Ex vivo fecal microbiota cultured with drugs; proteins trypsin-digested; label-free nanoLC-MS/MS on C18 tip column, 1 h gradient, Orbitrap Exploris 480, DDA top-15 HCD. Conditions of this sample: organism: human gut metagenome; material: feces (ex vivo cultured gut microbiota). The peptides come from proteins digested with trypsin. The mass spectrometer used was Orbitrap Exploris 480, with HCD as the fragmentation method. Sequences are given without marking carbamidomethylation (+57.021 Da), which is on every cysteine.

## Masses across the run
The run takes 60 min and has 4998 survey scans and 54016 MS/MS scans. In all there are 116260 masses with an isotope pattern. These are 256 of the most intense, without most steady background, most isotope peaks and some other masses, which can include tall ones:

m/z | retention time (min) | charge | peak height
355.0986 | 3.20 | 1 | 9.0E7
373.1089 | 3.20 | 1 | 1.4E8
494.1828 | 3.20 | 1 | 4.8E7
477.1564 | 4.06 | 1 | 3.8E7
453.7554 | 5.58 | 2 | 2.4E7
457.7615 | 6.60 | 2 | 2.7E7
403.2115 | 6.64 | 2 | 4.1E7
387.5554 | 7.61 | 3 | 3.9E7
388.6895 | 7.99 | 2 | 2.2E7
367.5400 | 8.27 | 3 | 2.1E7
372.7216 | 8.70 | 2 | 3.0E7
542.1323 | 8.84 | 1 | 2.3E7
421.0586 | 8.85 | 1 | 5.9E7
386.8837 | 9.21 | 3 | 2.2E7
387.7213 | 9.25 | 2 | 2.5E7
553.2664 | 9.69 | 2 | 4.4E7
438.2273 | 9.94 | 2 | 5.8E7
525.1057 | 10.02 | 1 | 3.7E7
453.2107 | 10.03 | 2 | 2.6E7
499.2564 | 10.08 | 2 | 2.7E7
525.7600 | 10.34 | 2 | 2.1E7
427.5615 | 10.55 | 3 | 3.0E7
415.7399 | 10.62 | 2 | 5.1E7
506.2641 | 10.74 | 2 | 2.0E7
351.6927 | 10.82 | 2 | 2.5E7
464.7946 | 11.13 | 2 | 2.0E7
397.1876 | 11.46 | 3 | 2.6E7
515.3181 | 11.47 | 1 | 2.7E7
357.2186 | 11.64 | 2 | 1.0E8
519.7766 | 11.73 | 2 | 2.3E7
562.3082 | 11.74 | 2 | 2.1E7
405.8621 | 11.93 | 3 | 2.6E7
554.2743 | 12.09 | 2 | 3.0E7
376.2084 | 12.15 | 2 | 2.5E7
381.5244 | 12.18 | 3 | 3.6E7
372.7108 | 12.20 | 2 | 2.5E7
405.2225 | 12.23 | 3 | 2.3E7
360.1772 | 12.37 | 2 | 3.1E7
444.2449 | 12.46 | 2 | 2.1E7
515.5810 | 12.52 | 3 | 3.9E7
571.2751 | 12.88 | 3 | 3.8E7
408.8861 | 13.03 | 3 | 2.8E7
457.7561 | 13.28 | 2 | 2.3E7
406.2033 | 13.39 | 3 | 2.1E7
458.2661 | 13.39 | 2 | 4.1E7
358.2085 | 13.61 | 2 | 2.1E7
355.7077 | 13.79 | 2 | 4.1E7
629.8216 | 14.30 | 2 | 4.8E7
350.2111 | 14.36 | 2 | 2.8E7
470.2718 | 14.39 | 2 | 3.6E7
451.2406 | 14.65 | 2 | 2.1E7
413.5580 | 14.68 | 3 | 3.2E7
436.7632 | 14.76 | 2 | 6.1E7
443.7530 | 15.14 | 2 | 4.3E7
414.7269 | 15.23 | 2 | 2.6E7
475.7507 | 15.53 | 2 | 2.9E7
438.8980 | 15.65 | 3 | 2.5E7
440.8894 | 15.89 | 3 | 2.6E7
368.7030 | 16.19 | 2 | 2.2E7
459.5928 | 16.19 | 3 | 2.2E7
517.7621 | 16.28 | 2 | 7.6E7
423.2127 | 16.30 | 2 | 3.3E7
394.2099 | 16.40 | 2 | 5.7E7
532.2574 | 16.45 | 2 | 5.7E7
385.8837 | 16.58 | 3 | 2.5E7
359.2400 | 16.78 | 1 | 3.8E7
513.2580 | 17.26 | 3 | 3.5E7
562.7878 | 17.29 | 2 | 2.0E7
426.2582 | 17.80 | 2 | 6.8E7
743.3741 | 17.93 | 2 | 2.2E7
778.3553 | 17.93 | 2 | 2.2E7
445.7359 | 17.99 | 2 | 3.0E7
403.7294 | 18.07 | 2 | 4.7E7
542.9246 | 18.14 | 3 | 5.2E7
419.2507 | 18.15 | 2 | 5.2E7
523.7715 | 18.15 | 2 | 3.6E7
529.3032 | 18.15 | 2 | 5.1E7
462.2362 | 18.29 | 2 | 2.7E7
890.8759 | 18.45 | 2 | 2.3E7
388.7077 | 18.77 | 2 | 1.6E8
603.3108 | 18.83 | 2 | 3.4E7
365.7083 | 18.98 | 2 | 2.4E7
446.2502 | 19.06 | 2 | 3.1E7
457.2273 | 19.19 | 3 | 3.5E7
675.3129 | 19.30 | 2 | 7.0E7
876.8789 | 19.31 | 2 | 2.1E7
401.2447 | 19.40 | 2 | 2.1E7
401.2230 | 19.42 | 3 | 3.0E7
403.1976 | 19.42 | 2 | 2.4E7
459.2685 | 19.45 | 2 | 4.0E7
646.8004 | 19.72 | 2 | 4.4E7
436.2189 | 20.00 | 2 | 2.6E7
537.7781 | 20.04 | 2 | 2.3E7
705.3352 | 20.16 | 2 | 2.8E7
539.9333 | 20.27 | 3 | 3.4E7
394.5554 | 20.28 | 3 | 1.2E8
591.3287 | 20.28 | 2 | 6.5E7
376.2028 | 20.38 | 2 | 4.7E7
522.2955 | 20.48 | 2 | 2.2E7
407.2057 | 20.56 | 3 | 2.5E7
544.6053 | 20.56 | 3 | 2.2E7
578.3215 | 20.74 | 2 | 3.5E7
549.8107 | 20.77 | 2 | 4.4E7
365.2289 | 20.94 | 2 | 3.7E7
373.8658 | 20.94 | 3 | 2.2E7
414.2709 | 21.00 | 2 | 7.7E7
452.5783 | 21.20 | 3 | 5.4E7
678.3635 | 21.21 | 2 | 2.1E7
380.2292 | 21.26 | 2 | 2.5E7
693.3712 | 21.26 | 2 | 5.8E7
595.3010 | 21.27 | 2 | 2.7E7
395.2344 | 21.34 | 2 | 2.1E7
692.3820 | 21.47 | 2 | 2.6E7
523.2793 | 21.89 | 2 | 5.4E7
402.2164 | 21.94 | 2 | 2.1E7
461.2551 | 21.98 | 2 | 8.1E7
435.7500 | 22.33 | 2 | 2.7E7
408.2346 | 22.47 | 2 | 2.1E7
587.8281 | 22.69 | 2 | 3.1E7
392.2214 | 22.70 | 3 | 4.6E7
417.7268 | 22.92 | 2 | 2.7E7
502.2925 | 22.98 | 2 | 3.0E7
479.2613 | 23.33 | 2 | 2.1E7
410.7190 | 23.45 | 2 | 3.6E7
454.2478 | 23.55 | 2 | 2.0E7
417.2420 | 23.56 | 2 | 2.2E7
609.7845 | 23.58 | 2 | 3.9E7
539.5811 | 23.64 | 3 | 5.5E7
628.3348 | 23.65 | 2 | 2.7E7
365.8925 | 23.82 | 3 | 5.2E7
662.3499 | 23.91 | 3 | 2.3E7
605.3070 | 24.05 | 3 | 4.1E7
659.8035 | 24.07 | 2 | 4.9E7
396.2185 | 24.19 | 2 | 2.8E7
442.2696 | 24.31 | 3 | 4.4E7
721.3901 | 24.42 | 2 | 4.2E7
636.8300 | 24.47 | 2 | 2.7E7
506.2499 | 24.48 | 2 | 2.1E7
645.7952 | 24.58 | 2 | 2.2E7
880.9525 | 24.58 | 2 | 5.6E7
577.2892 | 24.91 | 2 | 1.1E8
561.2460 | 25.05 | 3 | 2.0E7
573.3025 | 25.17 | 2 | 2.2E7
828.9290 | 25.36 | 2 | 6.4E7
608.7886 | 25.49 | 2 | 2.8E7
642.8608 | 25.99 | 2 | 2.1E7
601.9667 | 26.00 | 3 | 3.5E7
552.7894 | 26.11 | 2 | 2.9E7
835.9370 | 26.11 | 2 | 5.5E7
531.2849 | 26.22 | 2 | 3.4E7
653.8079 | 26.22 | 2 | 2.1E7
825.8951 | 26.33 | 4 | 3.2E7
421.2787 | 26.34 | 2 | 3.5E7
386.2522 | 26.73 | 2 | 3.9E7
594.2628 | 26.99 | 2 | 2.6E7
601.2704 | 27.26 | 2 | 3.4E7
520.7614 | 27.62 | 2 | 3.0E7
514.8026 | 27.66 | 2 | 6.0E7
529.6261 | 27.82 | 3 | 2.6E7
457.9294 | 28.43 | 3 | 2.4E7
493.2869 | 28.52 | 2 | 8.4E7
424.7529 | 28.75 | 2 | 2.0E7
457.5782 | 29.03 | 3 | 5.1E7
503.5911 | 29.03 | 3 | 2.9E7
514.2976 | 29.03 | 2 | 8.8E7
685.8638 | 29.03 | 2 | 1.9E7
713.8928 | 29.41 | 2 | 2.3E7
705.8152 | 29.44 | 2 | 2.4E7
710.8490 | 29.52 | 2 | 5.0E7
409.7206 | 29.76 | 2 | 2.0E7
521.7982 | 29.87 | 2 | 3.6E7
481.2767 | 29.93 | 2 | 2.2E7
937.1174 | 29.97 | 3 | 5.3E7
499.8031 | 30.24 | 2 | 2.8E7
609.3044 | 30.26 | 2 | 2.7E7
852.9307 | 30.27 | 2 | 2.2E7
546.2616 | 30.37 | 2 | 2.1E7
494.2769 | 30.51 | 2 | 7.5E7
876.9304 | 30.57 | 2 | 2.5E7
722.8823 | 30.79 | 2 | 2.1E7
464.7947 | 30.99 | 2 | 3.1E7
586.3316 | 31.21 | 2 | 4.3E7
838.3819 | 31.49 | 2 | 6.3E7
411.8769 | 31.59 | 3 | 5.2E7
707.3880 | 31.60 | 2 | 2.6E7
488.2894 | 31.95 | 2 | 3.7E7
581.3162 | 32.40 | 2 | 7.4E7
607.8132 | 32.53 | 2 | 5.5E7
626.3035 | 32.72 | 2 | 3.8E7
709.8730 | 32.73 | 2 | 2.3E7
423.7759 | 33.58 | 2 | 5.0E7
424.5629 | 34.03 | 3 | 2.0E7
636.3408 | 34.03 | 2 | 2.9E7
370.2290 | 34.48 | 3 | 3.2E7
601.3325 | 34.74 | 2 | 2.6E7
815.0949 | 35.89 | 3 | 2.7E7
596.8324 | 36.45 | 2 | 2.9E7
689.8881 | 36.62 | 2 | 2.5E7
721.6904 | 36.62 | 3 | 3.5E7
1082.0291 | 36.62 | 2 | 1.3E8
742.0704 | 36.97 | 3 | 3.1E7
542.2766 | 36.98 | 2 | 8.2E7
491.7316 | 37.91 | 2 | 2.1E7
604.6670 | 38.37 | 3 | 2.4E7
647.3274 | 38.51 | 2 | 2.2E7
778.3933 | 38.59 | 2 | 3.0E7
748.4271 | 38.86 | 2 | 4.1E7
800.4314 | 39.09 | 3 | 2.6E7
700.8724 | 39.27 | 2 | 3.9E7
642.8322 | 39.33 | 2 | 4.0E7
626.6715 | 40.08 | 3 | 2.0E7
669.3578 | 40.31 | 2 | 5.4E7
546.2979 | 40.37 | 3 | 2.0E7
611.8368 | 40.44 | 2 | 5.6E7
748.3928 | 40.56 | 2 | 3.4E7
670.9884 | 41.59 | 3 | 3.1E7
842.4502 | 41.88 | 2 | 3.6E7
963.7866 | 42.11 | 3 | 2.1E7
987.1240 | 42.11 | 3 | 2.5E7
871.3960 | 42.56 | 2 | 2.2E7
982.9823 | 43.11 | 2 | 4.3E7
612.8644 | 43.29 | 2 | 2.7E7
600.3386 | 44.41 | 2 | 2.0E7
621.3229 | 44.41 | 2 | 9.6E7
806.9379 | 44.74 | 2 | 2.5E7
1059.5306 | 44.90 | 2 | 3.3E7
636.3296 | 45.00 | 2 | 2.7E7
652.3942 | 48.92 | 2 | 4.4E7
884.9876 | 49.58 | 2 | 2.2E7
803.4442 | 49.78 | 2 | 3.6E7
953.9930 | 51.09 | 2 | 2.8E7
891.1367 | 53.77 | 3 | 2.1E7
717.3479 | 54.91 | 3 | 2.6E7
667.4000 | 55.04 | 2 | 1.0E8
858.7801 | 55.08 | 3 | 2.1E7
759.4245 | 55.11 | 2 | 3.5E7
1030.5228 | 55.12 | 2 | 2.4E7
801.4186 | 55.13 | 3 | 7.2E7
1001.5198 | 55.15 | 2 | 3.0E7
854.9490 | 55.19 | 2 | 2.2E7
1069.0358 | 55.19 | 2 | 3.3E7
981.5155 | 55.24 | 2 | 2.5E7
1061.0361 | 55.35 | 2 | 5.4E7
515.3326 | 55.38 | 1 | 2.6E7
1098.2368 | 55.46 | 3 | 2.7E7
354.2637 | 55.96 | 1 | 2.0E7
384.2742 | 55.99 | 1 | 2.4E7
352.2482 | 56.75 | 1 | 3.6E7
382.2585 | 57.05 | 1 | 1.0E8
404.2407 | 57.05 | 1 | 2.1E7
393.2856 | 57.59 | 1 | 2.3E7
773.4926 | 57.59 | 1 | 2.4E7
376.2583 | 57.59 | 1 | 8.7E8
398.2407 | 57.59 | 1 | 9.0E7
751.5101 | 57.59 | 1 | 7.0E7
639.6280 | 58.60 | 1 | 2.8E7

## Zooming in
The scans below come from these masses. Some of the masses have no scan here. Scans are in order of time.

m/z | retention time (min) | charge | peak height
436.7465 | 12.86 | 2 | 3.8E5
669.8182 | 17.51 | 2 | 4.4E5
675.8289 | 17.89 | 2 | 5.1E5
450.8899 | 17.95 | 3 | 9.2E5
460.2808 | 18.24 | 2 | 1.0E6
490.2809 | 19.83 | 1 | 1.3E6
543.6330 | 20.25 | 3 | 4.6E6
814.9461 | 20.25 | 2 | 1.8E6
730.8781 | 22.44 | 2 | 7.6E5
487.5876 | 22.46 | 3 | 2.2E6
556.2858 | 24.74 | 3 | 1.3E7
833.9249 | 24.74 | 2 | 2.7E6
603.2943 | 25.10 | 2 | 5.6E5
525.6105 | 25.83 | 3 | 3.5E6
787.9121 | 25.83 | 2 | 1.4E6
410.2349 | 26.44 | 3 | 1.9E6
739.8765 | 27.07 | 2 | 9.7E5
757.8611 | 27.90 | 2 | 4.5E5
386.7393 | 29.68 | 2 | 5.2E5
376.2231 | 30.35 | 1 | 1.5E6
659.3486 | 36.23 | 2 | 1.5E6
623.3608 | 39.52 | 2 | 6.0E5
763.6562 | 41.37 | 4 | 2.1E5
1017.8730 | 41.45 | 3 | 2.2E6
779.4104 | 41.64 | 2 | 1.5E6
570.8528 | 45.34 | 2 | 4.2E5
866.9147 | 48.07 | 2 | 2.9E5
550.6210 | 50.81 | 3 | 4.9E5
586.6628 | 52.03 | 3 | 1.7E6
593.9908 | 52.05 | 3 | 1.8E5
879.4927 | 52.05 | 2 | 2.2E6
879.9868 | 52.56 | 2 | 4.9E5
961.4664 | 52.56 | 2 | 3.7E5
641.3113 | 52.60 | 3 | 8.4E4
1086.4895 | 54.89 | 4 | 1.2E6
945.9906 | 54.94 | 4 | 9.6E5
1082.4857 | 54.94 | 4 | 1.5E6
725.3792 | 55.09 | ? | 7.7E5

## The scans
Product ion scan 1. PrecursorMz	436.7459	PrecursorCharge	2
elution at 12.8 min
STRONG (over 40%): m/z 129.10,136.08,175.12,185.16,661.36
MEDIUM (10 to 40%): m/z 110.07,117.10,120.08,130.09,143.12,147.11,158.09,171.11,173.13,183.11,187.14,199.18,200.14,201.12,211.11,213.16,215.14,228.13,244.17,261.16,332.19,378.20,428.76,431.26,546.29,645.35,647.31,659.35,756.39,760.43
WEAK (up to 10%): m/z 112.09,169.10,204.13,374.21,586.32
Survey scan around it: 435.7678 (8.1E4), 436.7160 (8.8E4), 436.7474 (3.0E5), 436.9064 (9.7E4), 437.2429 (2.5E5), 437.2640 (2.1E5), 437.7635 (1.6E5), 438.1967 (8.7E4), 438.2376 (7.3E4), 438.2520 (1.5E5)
Sequence: VQVDVAGGK
Posterior probability: 0.99
What each peak is: y1-H2O = 129.10; y1-NH3 = 130.09; y1 = 147.11; a2 = 200.14; y2 = 204.13; b2-NH3 = 211.11; b2 = 228.13; y3 = 261.16; y4 = 332.19; y8-H2O++ = 378.20; y5 = 431.26; y6 = 546.29; y7 = 645.35; y8-NH3 = 756.39

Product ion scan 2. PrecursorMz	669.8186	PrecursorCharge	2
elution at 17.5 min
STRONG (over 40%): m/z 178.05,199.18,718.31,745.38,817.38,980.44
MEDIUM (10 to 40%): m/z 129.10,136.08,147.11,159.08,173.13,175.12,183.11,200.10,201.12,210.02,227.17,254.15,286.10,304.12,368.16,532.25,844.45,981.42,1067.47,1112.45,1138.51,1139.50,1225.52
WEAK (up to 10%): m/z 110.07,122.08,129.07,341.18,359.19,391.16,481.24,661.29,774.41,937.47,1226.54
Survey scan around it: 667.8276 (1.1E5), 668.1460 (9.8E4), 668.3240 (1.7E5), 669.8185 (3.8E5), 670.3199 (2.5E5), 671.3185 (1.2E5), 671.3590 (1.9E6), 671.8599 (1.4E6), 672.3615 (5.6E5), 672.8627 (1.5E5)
Sequence: LSASYVGENNER
Posterior probability: 0.99
What each peak is: imm Y = 136.08; internal SA = 159.08; a2 = 173.13; y1 = 175.12; b2-H2O = 183.11; b2 = 201.12; b3-H2O = 254.15; b4-H2O = 341.18; b4 = 359.19; y4 = 532.25; y5 = 661.29; y6 = 718.31; y7 = 817.38; y8 = 980.44; y9 = 1067.47; y10 = 1138.51

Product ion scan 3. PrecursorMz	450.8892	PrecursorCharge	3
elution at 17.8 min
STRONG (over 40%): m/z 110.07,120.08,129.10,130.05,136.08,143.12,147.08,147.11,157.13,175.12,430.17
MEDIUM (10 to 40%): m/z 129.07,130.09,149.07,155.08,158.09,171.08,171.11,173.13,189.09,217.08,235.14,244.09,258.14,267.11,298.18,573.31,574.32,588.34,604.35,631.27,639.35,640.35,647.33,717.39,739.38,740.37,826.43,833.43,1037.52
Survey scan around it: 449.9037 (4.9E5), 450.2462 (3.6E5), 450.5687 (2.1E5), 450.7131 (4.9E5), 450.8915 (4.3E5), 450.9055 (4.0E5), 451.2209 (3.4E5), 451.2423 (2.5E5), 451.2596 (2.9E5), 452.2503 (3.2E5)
Sequence: TDPGFSVGKAEDK
Posterior probability: 0.90
What each peak is: imm F = 120.08; y1-H2O = 129.10; y1-NH3 = 130.09; y1 = 147.11; a2 = 189.09; b2 = 217.08; y6 = 647.33; y8 = 833.43; y10 = 1037.52

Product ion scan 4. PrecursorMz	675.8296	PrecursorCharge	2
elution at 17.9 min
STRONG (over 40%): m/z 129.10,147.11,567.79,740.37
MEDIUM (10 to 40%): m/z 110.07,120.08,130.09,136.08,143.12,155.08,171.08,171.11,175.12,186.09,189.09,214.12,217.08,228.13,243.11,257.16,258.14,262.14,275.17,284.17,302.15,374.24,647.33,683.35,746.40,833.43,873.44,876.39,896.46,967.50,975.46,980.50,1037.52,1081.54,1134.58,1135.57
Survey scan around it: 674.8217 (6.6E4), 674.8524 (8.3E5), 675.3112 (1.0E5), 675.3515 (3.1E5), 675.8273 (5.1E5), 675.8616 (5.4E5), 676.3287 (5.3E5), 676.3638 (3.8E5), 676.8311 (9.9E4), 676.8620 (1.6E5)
The same neutral mass as scan 3, in a different charge state and at about the same time. The peaks in common include that scan's b2, y1, y6, y8 and y10.
Sequence: TDPGFSVGKAEDK
Posterior probability: 0.99
What each peak is: imm F = 120.08; y1-H2O = 129.10; y1-NH3 = 130.09; y1 = 147.11; a2 = 189.09; b2 = 217.08; internal GKA = 257.16; y2 = 262.14; internal PGF = 302.15; y11++ = 567.79; y6 = 647.33; y7 = 746.40; y8 = 833.43; y9 = 980.50; y10 = 1037.52; y11 = 1134.58

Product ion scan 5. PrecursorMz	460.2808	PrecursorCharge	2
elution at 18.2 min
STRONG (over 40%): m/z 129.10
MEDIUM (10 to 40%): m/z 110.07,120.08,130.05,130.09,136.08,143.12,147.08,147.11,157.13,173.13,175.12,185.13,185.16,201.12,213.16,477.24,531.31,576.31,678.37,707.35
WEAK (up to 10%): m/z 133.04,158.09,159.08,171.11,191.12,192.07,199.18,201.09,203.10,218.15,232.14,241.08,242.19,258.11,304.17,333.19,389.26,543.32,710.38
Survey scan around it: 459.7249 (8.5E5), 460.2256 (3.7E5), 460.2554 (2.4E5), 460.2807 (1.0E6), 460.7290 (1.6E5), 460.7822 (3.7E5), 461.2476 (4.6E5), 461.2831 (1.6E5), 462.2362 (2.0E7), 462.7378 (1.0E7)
Sequence: unidentified

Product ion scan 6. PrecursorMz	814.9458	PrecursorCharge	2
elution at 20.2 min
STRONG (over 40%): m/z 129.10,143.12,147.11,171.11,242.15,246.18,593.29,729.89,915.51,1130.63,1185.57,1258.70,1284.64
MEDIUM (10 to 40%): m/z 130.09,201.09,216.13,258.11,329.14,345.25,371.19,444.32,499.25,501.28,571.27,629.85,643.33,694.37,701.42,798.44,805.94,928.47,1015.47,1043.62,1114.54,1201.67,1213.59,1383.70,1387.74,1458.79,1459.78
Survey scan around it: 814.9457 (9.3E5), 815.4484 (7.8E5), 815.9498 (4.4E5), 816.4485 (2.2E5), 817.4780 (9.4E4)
Sequence: AVAEGASKVDGAEVVVK
Posterior probability: 0.99
What each peak is: y1-H2O = 129.10; y1-NH3 = 130.09; a2 = 143.12; y1 = 147.11; b2 = 171.11; internal AE = 201.09; internal SK = 216.13; b3 = 242.15; y2 = 246.18; internal AEG = 258.11; internal AEGA = 329.14; y3 = 345.25; b4 = 371.19; y4 = 444.32; b6 = 499.25; b13++ = 593.29; y13++ = 629.85; y14++ = 694.37; y7 = 701.42; y15++ = 729.89; y8-H2O = 798.44; precursor-H2O++ = 805.94; y9 = 915.51; b10 = 928.47; y10 = 1043.62; y11 = 1130.63; b13 = 1185.57; y12 = 1201.67; y13 = 1258.70; b14 = 1284.64; b15 = 1383.70; y14 = 1387.74; y15 = 1458.79

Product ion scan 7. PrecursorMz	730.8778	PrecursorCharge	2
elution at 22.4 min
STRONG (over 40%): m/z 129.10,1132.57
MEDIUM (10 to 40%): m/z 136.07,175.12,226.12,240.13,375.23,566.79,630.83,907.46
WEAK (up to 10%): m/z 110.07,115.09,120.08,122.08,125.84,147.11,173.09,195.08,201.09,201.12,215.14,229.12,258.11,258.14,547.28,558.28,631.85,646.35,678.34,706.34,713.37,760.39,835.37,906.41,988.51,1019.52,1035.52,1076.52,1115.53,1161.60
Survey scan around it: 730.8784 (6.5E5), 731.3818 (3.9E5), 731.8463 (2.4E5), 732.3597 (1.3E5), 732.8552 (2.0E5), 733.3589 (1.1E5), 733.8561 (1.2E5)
Sequence: AEKPQFNVGDTVR
Posterior probability: 0.99
What each peak is: imm F = 120.08; a2 = 173.09; y1 = 175.12; b2 = 201.09; internal TV = 201.12; internal PQ = 226.12; internal EK-H2O = 240.13; internal EK = 258.14; y3 = 375.23; y5 = 547.28; y10++ = 566.79; y11++ = 630.83; y6 = 646.35; y7 = 760.39; y8 = 907.46; y9 = 1035.52; y10 = 1132.57

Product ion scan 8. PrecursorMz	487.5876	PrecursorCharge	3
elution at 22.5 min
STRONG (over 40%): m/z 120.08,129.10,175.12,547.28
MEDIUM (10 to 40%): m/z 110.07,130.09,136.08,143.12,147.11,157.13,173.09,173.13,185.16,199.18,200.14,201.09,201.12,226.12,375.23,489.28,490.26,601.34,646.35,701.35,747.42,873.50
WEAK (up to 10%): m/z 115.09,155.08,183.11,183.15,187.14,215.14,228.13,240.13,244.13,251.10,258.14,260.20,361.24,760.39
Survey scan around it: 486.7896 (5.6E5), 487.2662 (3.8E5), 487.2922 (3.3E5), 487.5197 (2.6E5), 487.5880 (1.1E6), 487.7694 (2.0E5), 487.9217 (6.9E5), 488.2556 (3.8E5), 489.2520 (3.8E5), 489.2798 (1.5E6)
Same neutral mass as scan 7, in a different charge state and at about the same time. Shared peaks include that scan's b2, y1, y3, y5, y6 and y7.
Sequence: AEKPQFNVGDTVR
Posterior probability: 0.99
What each peak is: imm F = 120.08; a2 = 173.09; y1 = 175.12; b2 = 201.09; y3 = 375.23; y4 = 490.26; y5 = 547.28; y6 = 646.35; y7 = 760.39

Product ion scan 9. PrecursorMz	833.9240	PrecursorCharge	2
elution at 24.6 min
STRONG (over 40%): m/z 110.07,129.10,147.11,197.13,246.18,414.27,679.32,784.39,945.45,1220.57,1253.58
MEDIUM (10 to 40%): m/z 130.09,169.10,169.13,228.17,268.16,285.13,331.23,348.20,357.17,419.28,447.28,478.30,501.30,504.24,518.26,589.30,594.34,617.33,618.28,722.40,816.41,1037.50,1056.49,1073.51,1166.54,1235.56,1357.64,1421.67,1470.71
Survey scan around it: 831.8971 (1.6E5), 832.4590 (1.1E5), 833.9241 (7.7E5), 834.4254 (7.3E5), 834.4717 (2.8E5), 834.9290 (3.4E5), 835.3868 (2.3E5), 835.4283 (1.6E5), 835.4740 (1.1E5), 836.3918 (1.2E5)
Sequence: VPLHFQGEEESPAVK
Posterior probability: 0.99
What each peak is: imm H = 110.07; y1-H2O = 129.10; y1-NH3 = 130.09; y1 = 147.11; internal PA = 169.10; a2 = 169.13; b2 = 197.13; y2-H2O = 228.17; y2 = 246.18; internal PAV = 268.16; internal HF = 285.13; internal PLH = 348.20; y4 = 414.27; y5 = 501.30; b5 = 594.34; b11-H2O++ = 618.28; y12++ = 679.32; b6 = 722.40; y14++ = 784.39; y9 = 945.45; b9 = 1037.50; y10-NH3 = 1056.49; y10 = 1073.51; b10 = 1166.54; y11 = 1220.57; b11-H2O = 1235.56; b11 = 1253.58; y12 = 1357.64; b13 = 1421.67; y13 = 1470.71

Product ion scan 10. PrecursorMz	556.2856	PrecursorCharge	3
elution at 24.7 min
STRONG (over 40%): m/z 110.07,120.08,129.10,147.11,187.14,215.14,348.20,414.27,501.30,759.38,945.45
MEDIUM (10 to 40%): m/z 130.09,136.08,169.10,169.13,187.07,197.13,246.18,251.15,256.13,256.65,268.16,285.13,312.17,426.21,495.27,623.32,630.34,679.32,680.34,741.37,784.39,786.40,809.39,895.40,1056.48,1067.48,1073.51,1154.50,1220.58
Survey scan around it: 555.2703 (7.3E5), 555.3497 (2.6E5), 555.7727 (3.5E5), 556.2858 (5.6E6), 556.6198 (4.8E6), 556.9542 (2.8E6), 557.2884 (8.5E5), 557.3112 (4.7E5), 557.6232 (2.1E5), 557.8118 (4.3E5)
The same neutral mass as scan 9, at another charge and at about the same time. Recurring here: that scan's y2, y4, y5, y9, y10, y11, y12++ and y14++.
Sequence: VPLHFQGEEESPAVK
Posterior probability: 0.99
What each peak is: imm H = 110.07; imm F = 120.08; y1-H2O = 129.10; y1-NH3 = 130.09; y1 = 147.11; internal PA = 169.10; a2 = 169.13; internal GE = 187.07; b2 = 197.13; y2 = 246.18; internal LH = 251.15; internal SPA = 256.13; internal PAV = 268.16; internal HF = 285.13; internal PLH = 348.20; y4 = 414.27; internal PLHF = 495.27; y5 = 501.30; internal PLHFQ = 623.32; y6 = 630.34; y12++ = 679.32; y7-H2O = 741.37; y7 = 759.38; y14++ = 784.39; y9 = 945.45; y10-NH3 = 1056.48; y10 = 1073.51; y11 = 1220.58

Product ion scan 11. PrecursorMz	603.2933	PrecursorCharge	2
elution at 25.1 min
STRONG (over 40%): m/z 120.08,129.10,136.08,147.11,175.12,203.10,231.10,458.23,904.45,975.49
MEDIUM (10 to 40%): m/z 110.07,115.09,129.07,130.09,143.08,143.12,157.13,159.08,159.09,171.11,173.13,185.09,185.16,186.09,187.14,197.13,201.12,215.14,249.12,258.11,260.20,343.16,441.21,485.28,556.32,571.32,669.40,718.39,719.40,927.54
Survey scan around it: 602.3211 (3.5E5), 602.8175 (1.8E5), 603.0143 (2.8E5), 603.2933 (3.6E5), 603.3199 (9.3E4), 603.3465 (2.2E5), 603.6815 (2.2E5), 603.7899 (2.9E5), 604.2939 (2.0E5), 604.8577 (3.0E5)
Sequence: TEAGEFIPADR
Posterior probability: 0.99
What each peak is: imm F = 120.08; internal AG = 129.07; y1 = 175.12; a2 = 203.10; b2 = 231.10; internal EAG = 258.11; y4-NH3 = 441.21; y4 = 458.23; y5 = 571.32; y6 = 718.39; y8 = 904.45; y9 = 975.49

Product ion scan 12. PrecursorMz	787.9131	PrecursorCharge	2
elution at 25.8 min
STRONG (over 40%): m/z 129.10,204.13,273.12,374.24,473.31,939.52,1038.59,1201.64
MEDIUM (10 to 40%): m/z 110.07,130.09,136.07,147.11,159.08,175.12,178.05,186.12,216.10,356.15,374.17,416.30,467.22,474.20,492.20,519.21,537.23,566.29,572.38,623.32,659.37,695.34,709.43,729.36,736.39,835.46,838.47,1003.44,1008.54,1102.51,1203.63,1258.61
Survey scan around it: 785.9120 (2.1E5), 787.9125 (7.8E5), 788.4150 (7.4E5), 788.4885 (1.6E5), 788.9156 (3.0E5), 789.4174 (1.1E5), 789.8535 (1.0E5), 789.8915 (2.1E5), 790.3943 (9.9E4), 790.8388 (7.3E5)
Sequence: TGNTYVTEHVVGIGK
Posterior probability: 0.99
What each peak is: imm H = 110.07; y1-H2O = 129.10; y1-NH3 = 130.09; imm Y = 136.07; y1 = 147.11; b2 = 159.08; y2-H2O = 186.12; y2 = 204.13; internal NT = 216.10; b3 = 273.12; b4-H2O = 356.15; b4 = 374.17; y4 = 374.24; internal VTEH = 467.22; y5 = 473.31; b5 = 537.23; y6 = 572.38; y7 = 709.43; y8 = 838.47; y9 = 939.52; b9 = 1003.44; y10 = 1038.59; b10 = 1102.51; b12 = 1258.61

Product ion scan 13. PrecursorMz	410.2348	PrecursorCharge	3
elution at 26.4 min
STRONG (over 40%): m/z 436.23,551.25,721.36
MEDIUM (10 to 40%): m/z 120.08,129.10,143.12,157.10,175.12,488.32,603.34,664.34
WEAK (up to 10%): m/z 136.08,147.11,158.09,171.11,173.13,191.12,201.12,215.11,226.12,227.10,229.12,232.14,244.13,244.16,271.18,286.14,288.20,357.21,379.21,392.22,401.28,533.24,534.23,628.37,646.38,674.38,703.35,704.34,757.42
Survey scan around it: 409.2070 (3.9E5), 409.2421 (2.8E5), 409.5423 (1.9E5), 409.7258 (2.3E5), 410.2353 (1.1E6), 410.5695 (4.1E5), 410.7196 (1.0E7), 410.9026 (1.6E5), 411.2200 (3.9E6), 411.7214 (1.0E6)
Sequence: DKLPEGTSLLR
Posterior probability: 0.99
What each peak is: y1-NH3 = 158.09; y1 = 175.12; b2-H2O = 226.12; b2-NH3 = 227.10; b2 = 244.13; y2-NH3 = 271.18; y2 = 288.20; b3 = 357.21; y7-H2O++ = 379.21; y3 = 401.28; y4 = 488.32; y6-H2O = 628.37; y6 = 646.38; y7-H2O = 757.42

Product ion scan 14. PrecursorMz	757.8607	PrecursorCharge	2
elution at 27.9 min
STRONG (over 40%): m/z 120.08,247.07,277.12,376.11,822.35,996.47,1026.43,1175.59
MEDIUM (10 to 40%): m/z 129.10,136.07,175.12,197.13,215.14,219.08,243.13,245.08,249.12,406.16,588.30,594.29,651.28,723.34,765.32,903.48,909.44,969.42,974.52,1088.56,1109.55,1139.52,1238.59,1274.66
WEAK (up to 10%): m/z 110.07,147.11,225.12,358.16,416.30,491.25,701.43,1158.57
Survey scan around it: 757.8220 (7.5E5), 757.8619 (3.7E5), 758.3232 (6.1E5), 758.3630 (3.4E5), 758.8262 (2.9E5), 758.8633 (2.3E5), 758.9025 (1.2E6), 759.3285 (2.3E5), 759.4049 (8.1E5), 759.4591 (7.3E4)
Sequence: FEELSSVEYQQR
Posterior probability: 0.99
What each peak is: imm F = 120.08; imm Y = 136.07; y1 = 175.12; a2 = 249.12; b2 = 277.12; b3 = 406.16; y4 = 594.29; y5 = 723.34; y7 = 909.44; y8 = 996.47; y9 = 1109.55; y10 = 1238.59
Likely interfering peptide: MDELGFGNCTNTR, charge 2, m/z 757.82; its peaks: b2 = 247.07; b3 = 376.11; y4 = 491.25; y5 = 651.28; y6 = 765.32; y7 = 822.35; y8 = 969.42; y9 = 1026.43; y10 = 1139.52

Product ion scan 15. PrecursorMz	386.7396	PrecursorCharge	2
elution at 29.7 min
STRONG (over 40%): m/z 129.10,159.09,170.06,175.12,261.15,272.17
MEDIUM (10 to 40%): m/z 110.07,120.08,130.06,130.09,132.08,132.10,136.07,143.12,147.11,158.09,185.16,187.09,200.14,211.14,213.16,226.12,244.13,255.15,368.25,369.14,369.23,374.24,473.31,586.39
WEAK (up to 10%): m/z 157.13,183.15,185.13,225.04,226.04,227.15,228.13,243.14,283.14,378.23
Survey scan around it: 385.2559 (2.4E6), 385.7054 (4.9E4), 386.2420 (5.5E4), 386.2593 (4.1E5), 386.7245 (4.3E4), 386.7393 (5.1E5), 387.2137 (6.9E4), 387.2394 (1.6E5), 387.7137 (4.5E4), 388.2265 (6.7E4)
Sequence: KNGVINK
Posterior probability: 0.90
What each peak is: y1-H2O = 129.10; y1-NH3 = 130.09; y1 = 147.11; b2-NH3 = 226.12; b2 = 243.14; y2-NH3 = 244.13; y2 = 261.15; a3 = 272.17; y3 = 374.24; y4 = 473.31

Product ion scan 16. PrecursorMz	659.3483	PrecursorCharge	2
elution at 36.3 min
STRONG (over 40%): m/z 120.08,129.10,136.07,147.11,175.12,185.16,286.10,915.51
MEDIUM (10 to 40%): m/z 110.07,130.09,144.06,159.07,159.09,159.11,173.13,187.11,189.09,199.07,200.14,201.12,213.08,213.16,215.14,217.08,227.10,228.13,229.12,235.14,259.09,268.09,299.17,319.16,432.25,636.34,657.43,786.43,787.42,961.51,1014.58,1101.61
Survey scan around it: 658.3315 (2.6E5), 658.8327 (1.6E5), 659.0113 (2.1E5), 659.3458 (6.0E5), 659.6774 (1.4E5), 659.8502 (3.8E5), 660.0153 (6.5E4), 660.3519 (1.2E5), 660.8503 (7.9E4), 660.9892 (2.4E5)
Sequence: DTSVEEINALVK
Posterior probability: 0.90
What each peak is: y1-H2O = 129.10; y1-NH3 = 130.09; y1 = 147.11; a2 = 189.09; b2-H2O = 199.07; b2 = 217.08; b3-H2O = 286.10; internal INA = 299.17; y6 = 657.43; y8 = 915.51; y9 = 1014.58; y10 = 1101.61

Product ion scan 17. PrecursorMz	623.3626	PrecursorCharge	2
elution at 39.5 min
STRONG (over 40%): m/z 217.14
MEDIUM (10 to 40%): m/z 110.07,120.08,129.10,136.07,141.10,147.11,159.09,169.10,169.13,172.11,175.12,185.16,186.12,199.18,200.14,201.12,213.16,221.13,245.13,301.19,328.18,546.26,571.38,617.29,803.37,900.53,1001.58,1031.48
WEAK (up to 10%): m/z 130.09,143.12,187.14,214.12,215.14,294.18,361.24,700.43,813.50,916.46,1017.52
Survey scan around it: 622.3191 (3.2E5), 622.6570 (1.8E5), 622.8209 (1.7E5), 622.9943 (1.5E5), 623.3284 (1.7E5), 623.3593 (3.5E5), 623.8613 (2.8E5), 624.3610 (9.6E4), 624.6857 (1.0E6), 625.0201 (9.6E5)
Sequence: MITSLEPLTIK
Posterior probability: 0.99
What each peak is: y1-H2O = 129.10; y1-NH3 = 130.09; y1 = 147.11; a2 = 217.14; b2 = 245.13; y3 = 361.24; y5 = 571.38; y6 = 700.43; y7 = 813.50; y8 = 900.53; y9 = 1001.58
Likely interfering peptide: VIDIWAAANDR, charge 2, m/z 622.32; its peaks: y1 = 175.12; b2 = 213.16; b3 = 328.18; y5 = 546.26; y6 = 617.29; y7 = 803.37; y8 = 916.46; y9 = 1031.48

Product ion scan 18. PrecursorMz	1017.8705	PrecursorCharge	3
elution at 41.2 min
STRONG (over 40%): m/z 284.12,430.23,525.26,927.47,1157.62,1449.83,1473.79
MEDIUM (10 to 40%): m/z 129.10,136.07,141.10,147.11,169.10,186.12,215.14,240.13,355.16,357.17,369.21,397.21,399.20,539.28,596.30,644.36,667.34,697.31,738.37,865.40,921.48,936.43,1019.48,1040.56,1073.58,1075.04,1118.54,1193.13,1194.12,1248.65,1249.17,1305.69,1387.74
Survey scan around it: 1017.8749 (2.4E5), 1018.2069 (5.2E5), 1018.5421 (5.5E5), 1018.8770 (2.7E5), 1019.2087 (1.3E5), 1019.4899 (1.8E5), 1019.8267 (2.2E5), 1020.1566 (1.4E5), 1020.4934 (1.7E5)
Sequence: AAPADLQAPAPAADVQDPALKLPADLTPADK
Posterior probability: 0.90
What each peak is: y1-H2O = 129.10; internal AP-CO = 141.10; y1 = 147.11; internal AP = 169.10; internal LT = 215.14; b3 = 240.13; internal PAD = 284.12; internal APAD = 355.16; internal PADL = 397.21; y4 = 430.23; internal PADLQ = 525.26; b6 = 539.28; internal PADLQA = 596.30; y6 = 644.36; b7 = 667.34; b8 = 738.37; y9 = 927.47; y10 = 1040.56; y21++ = 1073.58; y23++ = 1157.62; y24++ = 1193.13; y25-NH3++ = 1248.65; y14 = 1449.83

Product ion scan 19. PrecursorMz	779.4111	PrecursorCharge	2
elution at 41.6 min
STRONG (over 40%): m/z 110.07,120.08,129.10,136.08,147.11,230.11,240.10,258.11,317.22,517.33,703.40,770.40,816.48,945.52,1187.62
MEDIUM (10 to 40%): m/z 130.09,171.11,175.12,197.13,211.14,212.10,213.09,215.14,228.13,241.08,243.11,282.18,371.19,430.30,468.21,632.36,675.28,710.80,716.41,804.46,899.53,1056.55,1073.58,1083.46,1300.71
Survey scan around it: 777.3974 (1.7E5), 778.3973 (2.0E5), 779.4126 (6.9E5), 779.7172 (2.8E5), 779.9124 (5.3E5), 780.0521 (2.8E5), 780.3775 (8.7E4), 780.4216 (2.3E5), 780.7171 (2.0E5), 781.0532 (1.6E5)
Sequence: QEINQELADSLGLK
Posterior probability: 0.99
What each peak is: y1-H2O = 129.10; y1-NH3 = 130.09; y1 = 147.11; internal LG = 171.11; internal IN = 228.13; a2 = 230.11; b2-H2O = 240.10; b2-NH3 = 241.08; internal NQ = 243.11; b2 = 258.11; y3 = 317.22; b3 = 371.19; y4 = 430.30; b4-NH3 = 468.21; y5 = 517.33; y6 = 632.36; y7 = 703.40; precursor-H2O++ = 770.40; y8 = 816.48; y9 = 945.52; y10-NH3 = 1056.55; y10 = 1073.58; y11 = 1187.62; y12 = 1300.71

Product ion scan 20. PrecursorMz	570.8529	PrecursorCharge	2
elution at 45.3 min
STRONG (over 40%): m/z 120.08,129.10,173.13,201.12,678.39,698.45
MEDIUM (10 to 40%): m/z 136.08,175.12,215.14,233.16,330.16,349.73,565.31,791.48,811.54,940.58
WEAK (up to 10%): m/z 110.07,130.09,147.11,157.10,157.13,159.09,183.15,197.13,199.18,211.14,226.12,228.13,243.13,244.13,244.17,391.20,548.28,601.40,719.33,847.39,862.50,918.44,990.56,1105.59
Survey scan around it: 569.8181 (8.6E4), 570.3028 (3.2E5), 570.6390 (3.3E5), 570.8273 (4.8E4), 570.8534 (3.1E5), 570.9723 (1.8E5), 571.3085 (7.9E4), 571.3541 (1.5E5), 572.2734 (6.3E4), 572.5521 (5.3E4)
Sequence: SIELPTILVR
Posterior probability: 0.99
What each peak is: a2 = 173.13; y1 = 175.12; internal LP-CO = 183.15; internal TI-H2O = 197.13; b2 = 201.12; internal LP = 211.14; internal TI = 215.14; internal IE = 243.13; b3 = 330.16; y6++ = 349.73; y5 = 601.40; y6 = 698.45; y7 = 811.54; y8 = 940.58

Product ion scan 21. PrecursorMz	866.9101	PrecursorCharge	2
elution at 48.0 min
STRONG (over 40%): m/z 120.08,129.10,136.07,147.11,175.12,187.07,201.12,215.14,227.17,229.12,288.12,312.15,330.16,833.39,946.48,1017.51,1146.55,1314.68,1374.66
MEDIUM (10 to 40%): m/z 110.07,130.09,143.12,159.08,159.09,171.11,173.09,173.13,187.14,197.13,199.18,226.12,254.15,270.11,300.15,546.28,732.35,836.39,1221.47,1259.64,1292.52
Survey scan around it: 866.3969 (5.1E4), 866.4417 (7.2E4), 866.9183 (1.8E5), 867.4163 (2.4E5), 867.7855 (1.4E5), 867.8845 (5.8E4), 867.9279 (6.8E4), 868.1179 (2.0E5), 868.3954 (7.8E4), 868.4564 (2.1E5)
Sequence: GETADLEALTADLEER
Posterior probability: 0.90
What each peak is: a2 = 159.08; y1 = 175.12; b2 = 187.07; b3-H2O = 270.11; b3 = 288.12; internal ADL = 300.15; y4 = 546.28; y6 = 732.35; y7 = 833.39; y8 = 946.48; y9 = 1017.51; y10 = 1146.55; y11 = 1259.64; y12 = 1374.66

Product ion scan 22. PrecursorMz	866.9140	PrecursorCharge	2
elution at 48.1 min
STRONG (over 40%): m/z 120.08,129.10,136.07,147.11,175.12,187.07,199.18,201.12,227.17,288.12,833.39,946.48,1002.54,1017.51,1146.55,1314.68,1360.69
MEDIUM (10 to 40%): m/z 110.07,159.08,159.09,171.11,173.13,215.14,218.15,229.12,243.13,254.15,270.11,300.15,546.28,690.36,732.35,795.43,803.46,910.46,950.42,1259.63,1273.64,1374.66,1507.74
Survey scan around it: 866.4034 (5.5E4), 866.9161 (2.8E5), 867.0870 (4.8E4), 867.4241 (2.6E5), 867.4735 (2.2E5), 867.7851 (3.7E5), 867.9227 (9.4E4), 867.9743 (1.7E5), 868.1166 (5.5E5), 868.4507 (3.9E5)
Same precursor as scan 21 and at about the same time. Shared peaks include that scan's y4, y6, y7, y8, y9, y10, y11 and y12.
Sequence: GETADLEALTADLEER
Posterior probability: 0.99
What each peak is: a2 = 159.08; y1 = 175.12; b2 = 187.07; b3-H2O = 270.11; b3 = 288.12; internal ADL = 300.15; y4 = 546.28; y6 = 732.35; y7 = 833.39; y8 = 946.48; y9 = 1017.51; y10 = 1146.55; y11 = 1259.63; y12 = 1374.66

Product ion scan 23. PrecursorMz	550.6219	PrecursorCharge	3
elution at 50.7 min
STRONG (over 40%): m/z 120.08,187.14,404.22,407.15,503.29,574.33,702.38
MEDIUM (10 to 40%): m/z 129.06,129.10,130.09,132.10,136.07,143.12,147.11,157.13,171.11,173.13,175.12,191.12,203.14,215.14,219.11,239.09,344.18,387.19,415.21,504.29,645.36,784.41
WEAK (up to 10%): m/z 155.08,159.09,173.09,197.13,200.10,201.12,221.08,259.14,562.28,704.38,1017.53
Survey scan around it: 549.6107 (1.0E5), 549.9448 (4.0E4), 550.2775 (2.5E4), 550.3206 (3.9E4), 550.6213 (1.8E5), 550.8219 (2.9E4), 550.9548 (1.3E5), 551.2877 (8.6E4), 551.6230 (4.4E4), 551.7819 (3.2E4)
Sequence: TLEAFADSIGAAVGATR
Posterior probability: 0.99
What each peak is: imm F = 120.08; internal GA = 129.06; internal IG-CO = 143.12; internal AT-H2O = 155.08; internal IG = 171.11; internal AT = 173.09; internal SI-CO = 173.13; y1 = 175.12; a2 = 187.14; internal AF-CO = 191.12; b2-H2O = 197.13; internal GAA = 200.10; internal SI = 201.12; b2 = 215.14; internal AF = 219.11; y2-NH3 = 259.14; b3 = 344.18; y4-NH3 = 387.19; y4 = 404.22; b4 = 415.21; y5 = 503.29; b5 = 562.28; y6 = 574.33; y7 = 645.36; y8 = 702.38; y11 = 1017.53

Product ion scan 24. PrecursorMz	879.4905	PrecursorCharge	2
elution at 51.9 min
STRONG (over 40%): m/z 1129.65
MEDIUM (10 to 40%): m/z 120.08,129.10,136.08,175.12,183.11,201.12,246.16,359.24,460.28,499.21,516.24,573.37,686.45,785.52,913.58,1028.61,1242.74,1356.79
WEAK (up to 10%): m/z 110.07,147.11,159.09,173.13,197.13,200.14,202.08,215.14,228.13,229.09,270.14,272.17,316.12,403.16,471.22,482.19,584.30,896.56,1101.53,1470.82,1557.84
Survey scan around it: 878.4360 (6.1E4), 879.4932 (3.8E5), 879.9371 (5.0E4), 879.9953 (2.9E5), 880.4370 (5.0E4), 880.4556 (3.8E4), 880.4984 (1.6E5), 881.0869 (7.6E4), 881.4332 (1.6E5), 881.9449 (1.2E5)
Sequence: ISSNNLTDQVLLTLAR
Posterior probability: 0.99
What each peak is: a2 = 173.13; y1 = 175.12; b2-H2O = 183.11; internal LT-H2O = 197.13; internal NL-CO = 200.14; b2 = 201.12; internal SN = 202.08; internal LT = 215.14; internal NL = 228.13; internal NN = 229.09; y2 = 246.16; b3-H2O = 270.14; internal SNN = 316.12; y3 = 359.24; internal SSNN = 403.16; y4 = 460.28; b5-NH3 = 499.21; b5 = 516.24; y5 = 573.37; y6 = 686.45; y7 = 785.52; y8-NH3 = 896.56; y8 = 913.58; y9 = 1028.61; y10 = 1129.65; y11 = 1242.74; y12 = 1356.79; y13 = 1470.82; y14 = 1557.84

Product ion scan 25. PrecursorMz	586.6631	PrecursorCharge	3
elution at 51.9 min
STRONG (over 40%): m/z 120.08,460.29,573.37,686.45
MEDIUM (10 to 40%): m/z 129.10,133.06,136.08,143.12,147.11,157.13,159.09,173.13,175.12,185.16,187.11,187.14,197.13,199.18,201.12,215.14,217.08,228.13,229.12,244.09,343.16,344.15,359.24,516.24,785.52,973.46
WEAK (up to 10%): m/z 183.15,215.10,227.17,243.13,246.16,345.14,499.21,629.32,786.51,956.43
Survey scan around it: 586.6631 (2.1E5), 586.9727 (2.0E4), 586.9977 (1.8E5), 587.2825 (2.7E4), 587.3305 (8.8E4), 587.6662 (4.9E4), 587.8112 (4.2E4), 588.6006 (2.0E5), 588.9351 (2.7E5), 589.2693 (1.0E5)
Same neutral mass as scan 24, in a different charge state and at about the same time. Recurring here: that scan's b5, y1, y2, y3, y4, y5, y6 and y7.
Sequence: ISSNNLTDQVLLTLAR
Posterior probability: 0.99
What each peak is: a2 = 173.13; y1 = 175.12; internal LT-CO = 187.14; internal LT-H2O = 197.13; internal LL-CO = 199.18; b2 = 201.12; internal LT = 215.14; internal TD = 217.08; internal LL = 227.17; internal NL = 228.13; internal DQ = 244.09; y2 = 246.16; internal DQV = 343.16; internal TDQ = 345.14; y3 = 359.24; y4 = 460.29; b5-NH3 = 499.21; b5 = 516.24; y5 = 573.37; b6 = 629.32; y6 = 686.45; y7 = 785.52; b9-NH3 = 956.43; b9 = 973.46

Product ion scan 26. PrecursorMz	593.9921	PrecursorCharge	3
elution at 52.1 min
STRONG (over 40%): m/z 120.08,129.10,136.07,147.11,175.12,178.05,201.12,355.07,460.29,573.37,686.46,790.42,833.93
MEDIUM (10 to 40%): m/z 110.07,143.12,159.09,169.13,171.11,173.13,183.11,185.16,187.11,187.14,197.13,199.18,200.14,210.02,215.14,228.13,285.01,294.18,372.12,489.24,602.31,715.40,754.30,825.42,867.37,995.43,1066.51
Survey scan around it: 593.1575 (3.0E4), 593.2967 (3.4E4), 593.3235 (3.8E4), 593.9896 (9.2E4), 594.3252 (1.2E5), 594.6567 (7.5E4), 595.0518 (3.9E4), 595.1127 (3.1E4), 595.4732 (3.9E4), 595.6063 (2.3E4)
Against scan 25, the neutral mass is about 21.99 Da heavier. Shared peaks include scan 25's b2, y1, y4, y5 and y6. Moved by the same mass: that scan's b9 to 995.43.
Sequence: ISSNNLTDQVLLTLAR and a sodium ion in place of a proton (+21.982 Da), position not fixed by the fragments
Posterior probability: 0.90
What each peak is: a2 = 173.13; y1 = 175.12; b2-H2O = 183.11; b2 = 201.12; y4 = 460.29; y5 = 573.37; y6 = 686.46; y14++ = 790.42; y15-NH3++ = 825.42; y15++ = 833.93; b8 = 867.37; b9 = 995.43

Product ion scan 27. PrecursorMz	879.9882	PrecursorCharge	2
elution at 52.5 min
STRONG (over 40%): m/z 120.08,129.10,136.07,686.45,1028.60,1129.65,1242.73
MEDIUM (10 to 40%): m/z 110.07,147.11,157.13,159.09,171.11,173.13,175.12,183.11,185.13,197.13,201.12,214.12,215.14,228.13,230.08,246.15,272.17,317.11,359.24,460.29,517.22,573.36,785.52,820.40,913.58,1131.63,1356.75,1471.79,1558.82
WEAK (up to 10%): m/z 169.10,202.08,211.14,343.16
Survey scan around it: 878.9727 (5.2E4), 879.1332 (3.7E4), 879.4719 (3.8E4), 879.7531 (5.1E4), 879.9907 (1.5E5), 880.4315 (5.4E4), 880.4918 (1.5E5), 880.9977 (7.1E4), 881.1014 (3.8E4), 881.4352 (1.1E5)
Compared with scan 25, this peptide measures about 0.99 Da heavier. Shared peaks include that scan's b2, y1, y2, y3, y4, y5, y6 and y7. Shifted by that mass: scan 25's b5 to 517.22.
Sequence: ISSN(+0.98)NLTDQVLLTLAR
Posterior probability: 0.85
Other candidates: ISSNN(+0.98)LTDQVLLTLAR, probability 0.15
The site of the modification is ambiguous.
What each peak is for the leading candidate: internal LA-CO = 157.13; a2 = 173.13; y1 = 175.12; b2-H2O = 183.11; internal LA = 185.13; internal LT-H2O = 197.13; b2 = 201.12; internal N(+0.98)N-CO = 202.08; internal LT = 215.14; internal NL = 228.13; internal N(+0.98)N = 230.08; y2 = 246.15; internal SN(+0.98)N = 317.11; internal N(+0.98)NL = 343.16; y3 = 359.24; y4 = 460.29; b5 = 517.22; y5 = 573.36; y6 = 686.45; y7 = 785.52; y8 = 913.58; y9 = 1028.60; y10 = 1129.65; y11 = 1242.73; y14 = 1558.82

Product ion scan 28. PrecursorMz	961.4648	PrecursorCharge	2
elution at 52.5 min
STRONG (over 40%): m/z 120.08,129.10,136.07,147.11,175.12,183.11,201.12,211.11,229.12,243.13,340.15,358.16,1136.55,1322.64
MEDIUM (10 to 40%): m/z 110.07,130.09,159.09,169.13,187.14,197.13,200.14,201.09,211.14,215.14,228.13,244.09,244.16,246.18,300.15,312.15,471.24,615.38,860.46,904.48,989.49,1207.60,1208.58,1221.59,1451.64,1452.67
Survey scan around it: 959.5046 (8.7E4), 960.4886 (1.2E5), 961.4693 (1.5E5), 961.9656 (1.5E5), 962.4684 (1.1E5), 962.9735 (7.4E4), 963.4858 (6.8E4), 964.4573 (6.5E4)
Sequence: EVELEDAFENMGAQLVK
Posterior probability: 0.99
What each peak is: imm F = 120.08; y1-H2O = 129.10; y1-NH3 = 130.09; y1 = 147.11; a2 = 201.12; b2-H2O = 211.11; internal EL-CO = 215.14; b2 = 229.12; internal EL = 243.13; internal EN = 244.09; y2 = 246.18; b3-H2O = 340.15; b3 = 358.16; b4 = 471.24; y6 = 615.38; y8 = 860.46; y9 = 989.49; y10 = 1136.55; y11 = 1207.60; y12 = 1322.64

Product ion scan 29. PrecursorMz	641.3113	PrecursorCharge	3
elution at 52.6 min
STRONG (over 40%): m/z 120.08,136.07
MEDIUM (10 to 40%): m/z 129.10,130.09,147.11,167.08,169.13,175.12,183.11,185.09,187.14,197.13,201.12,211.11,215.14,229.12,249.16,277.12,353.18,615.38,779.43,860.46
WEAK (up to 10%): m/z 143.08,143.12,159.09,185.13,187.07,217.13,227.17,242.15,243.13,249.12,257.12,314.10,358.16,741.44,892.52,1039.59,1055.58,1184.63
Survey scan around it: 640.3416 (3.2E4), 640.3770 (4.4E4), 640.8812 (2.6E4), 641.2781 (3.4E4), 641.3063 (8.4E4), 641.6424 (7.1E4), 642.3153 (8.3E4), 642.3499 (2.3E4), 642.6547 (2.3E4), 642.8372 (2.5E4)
Same neutral mass as scan 28, in a different charge state and at about the same time. Recurring here: that scan's b2, b3, y1, y6 and y8.
Sequence: EVELEDAFENMGAQLVK
Posterior probability: 0.90
What each peak is: imm F = 120.08; y1-H2O = 129.10; y1-NH3 = 130.09; y1 = 147.11; a2 = 201.12; b2-H2O = 211.11; b2 = 229.12; internal GAQ = 257.12; b3 = 358.16; y6 = 615.38; y8 = 860.46

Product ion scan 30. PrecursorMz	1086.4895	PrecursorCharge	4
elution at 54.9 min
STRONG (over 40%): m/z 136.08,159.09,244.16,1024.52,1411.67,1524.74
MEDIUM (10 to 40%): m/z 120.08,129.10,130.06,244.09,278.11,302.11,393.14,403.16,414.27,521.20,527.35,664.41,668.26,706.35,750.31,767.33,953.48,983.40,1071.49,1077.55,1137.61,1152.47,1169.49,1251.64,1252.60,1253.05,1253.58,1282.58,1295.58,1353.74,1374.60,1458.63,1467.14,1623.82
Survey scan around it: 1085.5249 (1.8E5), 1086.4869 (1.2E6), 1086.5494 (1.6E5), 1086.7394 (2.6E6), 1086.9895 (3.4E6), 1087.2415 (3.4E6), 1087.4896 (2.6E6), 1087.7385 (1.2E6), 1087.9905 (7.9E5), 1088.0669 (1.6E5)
Sequence: YNDQFVTDWLQGGAGTSTNM(+15.99)NCNEVLCNLACEHLGLPK
Posterior probability: 0.99
What each peak is: imm F = 120.08; y1-H2O = 129.10; imm Y = 136.08; imm W = 159.09; internal DQ = 244.09; y2 = 244.16; b2 = 278.11; internal DW = 302.11; b3 = 393.14; internal TDW = 403.16; y4 = 414.27; b4 = 521.20; y5 = 527.35; y6 = 664.41; b5 = 668.26; y12++ = 706.35; b6-NH3 = 750.31; b6 = 767.33; y8 = 953.48; b8 = 983.40; y9 = 1024.52; y10 = 1137.61; b9-NH3 = 1152.47; b9 = 1169.49; y11 = 1251.64; b10 = 1282.58; y22++ = 1295.58; y24++ = 1374.60; y12 = 1411.67; y27-NH3++ = 1458.63; y27++ = 1467.14; y13 = 1524.74; y14 = 1623.82

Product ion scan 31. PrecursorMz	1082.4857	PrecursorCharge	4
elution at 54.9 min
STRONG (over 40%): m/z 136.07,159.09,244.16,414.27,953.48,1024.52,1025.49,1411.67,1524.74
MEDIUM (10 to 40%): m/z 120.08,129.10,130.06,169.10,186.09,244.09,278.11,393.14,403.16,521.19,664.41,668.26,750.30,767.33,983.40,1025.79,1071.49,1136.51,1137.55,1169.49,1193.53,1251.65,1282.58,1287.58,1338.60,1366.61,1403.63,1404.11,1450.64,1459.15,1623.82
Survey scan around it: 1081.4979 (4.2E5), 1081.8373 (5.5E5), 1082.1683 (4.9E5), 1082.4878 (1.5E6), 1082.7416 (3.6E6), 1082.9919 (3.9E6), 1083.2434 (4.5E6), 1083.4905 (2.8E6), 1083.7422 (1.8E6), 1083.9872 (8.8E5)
Against scan 30, this peptide measures about 16.02 Da lighter. Shared peaks include that scan's y4, y6, y8, y9, y11, y12, y13 and y14. Moved by the same mass, divided by the ion's charge: scan 30's y22++ to 1287.58, y24++ to 1366.61, y27++ to 1459.15.
Sequence: YNDQFVTDWLQGGAGTSTNMNCNEVLCNLACEHLGLPK
Posterior probability: 0.99
What each peak is: imm F = 120.08; y1-H2O = 129.10; imm Y = 136.07; imm W = 159.09; internal QG = 186.09; internal DQ = 244.09; y2 = 244.16; b2 = 278.11; b3 = 393.14; internal TDW = 403.16; y4 = 414.27; b4 = 521.19; y6 = 664.41; b5 = 668.26; b6-NH3 = 750.30; b6 = 767.33; y8 = 953.48; b8 = 983.40; y9 = 1024.52; y19++ = 1136.51; b9 = 1169.49; y20++ = 1193.53; y11 = 1251.65; y22++ = 1287.58; y24++ = 1366.61; y12 = 1411.67; y27++ = 1459.15; y13 = 1524.74; y14 = 1623.82

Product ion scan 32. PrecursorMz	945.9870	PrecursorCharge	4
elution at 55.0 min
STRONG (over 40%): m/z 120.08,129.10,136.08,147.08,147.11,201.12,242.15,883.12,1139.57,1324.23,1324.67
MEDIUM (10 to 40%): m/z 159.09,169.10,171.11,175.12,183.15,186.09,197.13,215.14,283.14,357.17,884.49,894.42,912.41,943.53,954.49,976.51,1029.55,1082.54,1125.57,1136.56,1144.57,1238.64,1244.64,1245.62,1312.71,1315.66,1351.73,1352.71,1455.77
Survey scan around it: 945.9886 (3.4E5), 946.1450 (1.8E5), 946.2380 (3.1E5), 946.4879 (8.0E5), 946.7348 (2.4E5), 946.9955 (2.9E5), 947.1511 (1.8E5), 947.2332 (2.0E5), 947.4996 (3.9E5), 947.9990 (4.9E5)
Sequence: EYGIQFGVLQPGQNNAITDVEGVLVGQVNVHDDKK
Posterior probability: 0.90
What each peak is: imm F = 120.08; y1-H2O = 129.10; imm Y = 136.08; y1 = 147.11; internal QPG = 283.14; b8 = 894.42; y8 = 954.49; y18++ = 976.51; y9 = 1082.54; y21++ = 1125.57; y10 = 1139.57; y32+++ = 1144.57; y11 = 1238.64; y12 = 1351.73

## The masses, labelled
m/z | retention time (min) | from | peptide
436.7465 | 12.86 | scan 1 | VQVDVAGGK
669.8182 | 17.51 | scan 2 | LSASYVGENNER
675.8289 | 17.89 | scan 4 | TDPGFSVGKAEDK
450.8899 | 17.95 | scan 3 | TDPGFSVGKAEDK
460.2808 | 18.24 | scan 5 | no label
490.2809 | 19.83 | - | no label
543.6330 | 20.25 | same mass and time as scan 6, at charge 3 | AVAEGASKVDGAEVVVK
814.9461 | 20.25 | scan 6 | AVAEGASKVDGAEVVVK
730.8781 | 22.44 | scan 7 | AEKPQFNVGDTVR
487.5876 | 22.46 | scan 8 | AEKPQFNVGDTVR
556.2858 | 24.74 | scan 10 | VPLHFQGEEESPAVK
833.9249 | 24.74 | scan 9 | VPLHFQGEEESPAVK
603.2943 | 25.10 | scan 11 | TEAGEFIPADR
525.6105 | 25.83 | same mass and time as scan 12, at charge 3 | TGNTYVTEHVVGIGK
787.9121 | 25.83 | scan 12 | TGNTYVTEHVVGIGK
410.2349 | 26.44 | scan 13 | DKLPEGTSLLR
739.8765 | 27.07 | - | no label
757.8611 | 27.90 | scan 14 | FEELSSVEYQQR
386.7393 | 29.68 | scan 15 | KNGVINK
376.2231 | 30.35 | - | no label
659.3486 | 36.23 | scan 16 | DTSVEEINALVK
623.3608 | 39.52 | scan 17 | MITSLEPLTIK
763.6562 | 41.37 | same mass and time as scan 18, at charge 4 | AAPADLQAPAPAADVQDPALKLPADLTPADK
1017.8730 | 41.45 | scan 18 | AAPADLQAPAPAADVQDPALKLPADLTPADK
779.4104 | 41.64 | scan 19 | QEINQELADSLGLK
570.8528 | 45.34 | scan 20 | SIELPTILVR
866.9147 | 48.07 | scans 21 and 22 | GETADLEALTADLEER
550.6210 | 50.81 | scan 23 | TLEAFADSIGAAVGATR
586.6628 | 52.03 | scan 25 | ISSNNLTDQVLLTLAR
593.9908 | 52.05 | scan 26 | ISSNNLTDQVLLTLAR plus a sodium ion in place of a proton (+21.982 Da), site not determined
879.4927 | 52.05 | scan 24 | ISSNNLTDQVLLTLAR
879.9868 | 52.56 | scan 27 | ISSN(+0.98)NLTDQVLLTLAR (site uncertain)
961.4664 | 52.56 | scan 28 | EVELEDAFENMGAQLVK
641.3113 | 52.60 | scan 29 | EVELEDAFENMGAQLVK
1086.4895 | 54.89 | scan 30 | YNDQFVTDWLQGGAGTSTNM(+15.99)NCNEVLCNLACEHLGLPK
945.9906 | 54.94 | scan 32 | EYGIQFGVLQPGQNNAITDVEGVLVGQVNVHDDKK
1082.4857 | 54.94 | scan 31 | YNDQFVTDWLQGGAGTSTNMNCNEVLCNLACEHLGLPK
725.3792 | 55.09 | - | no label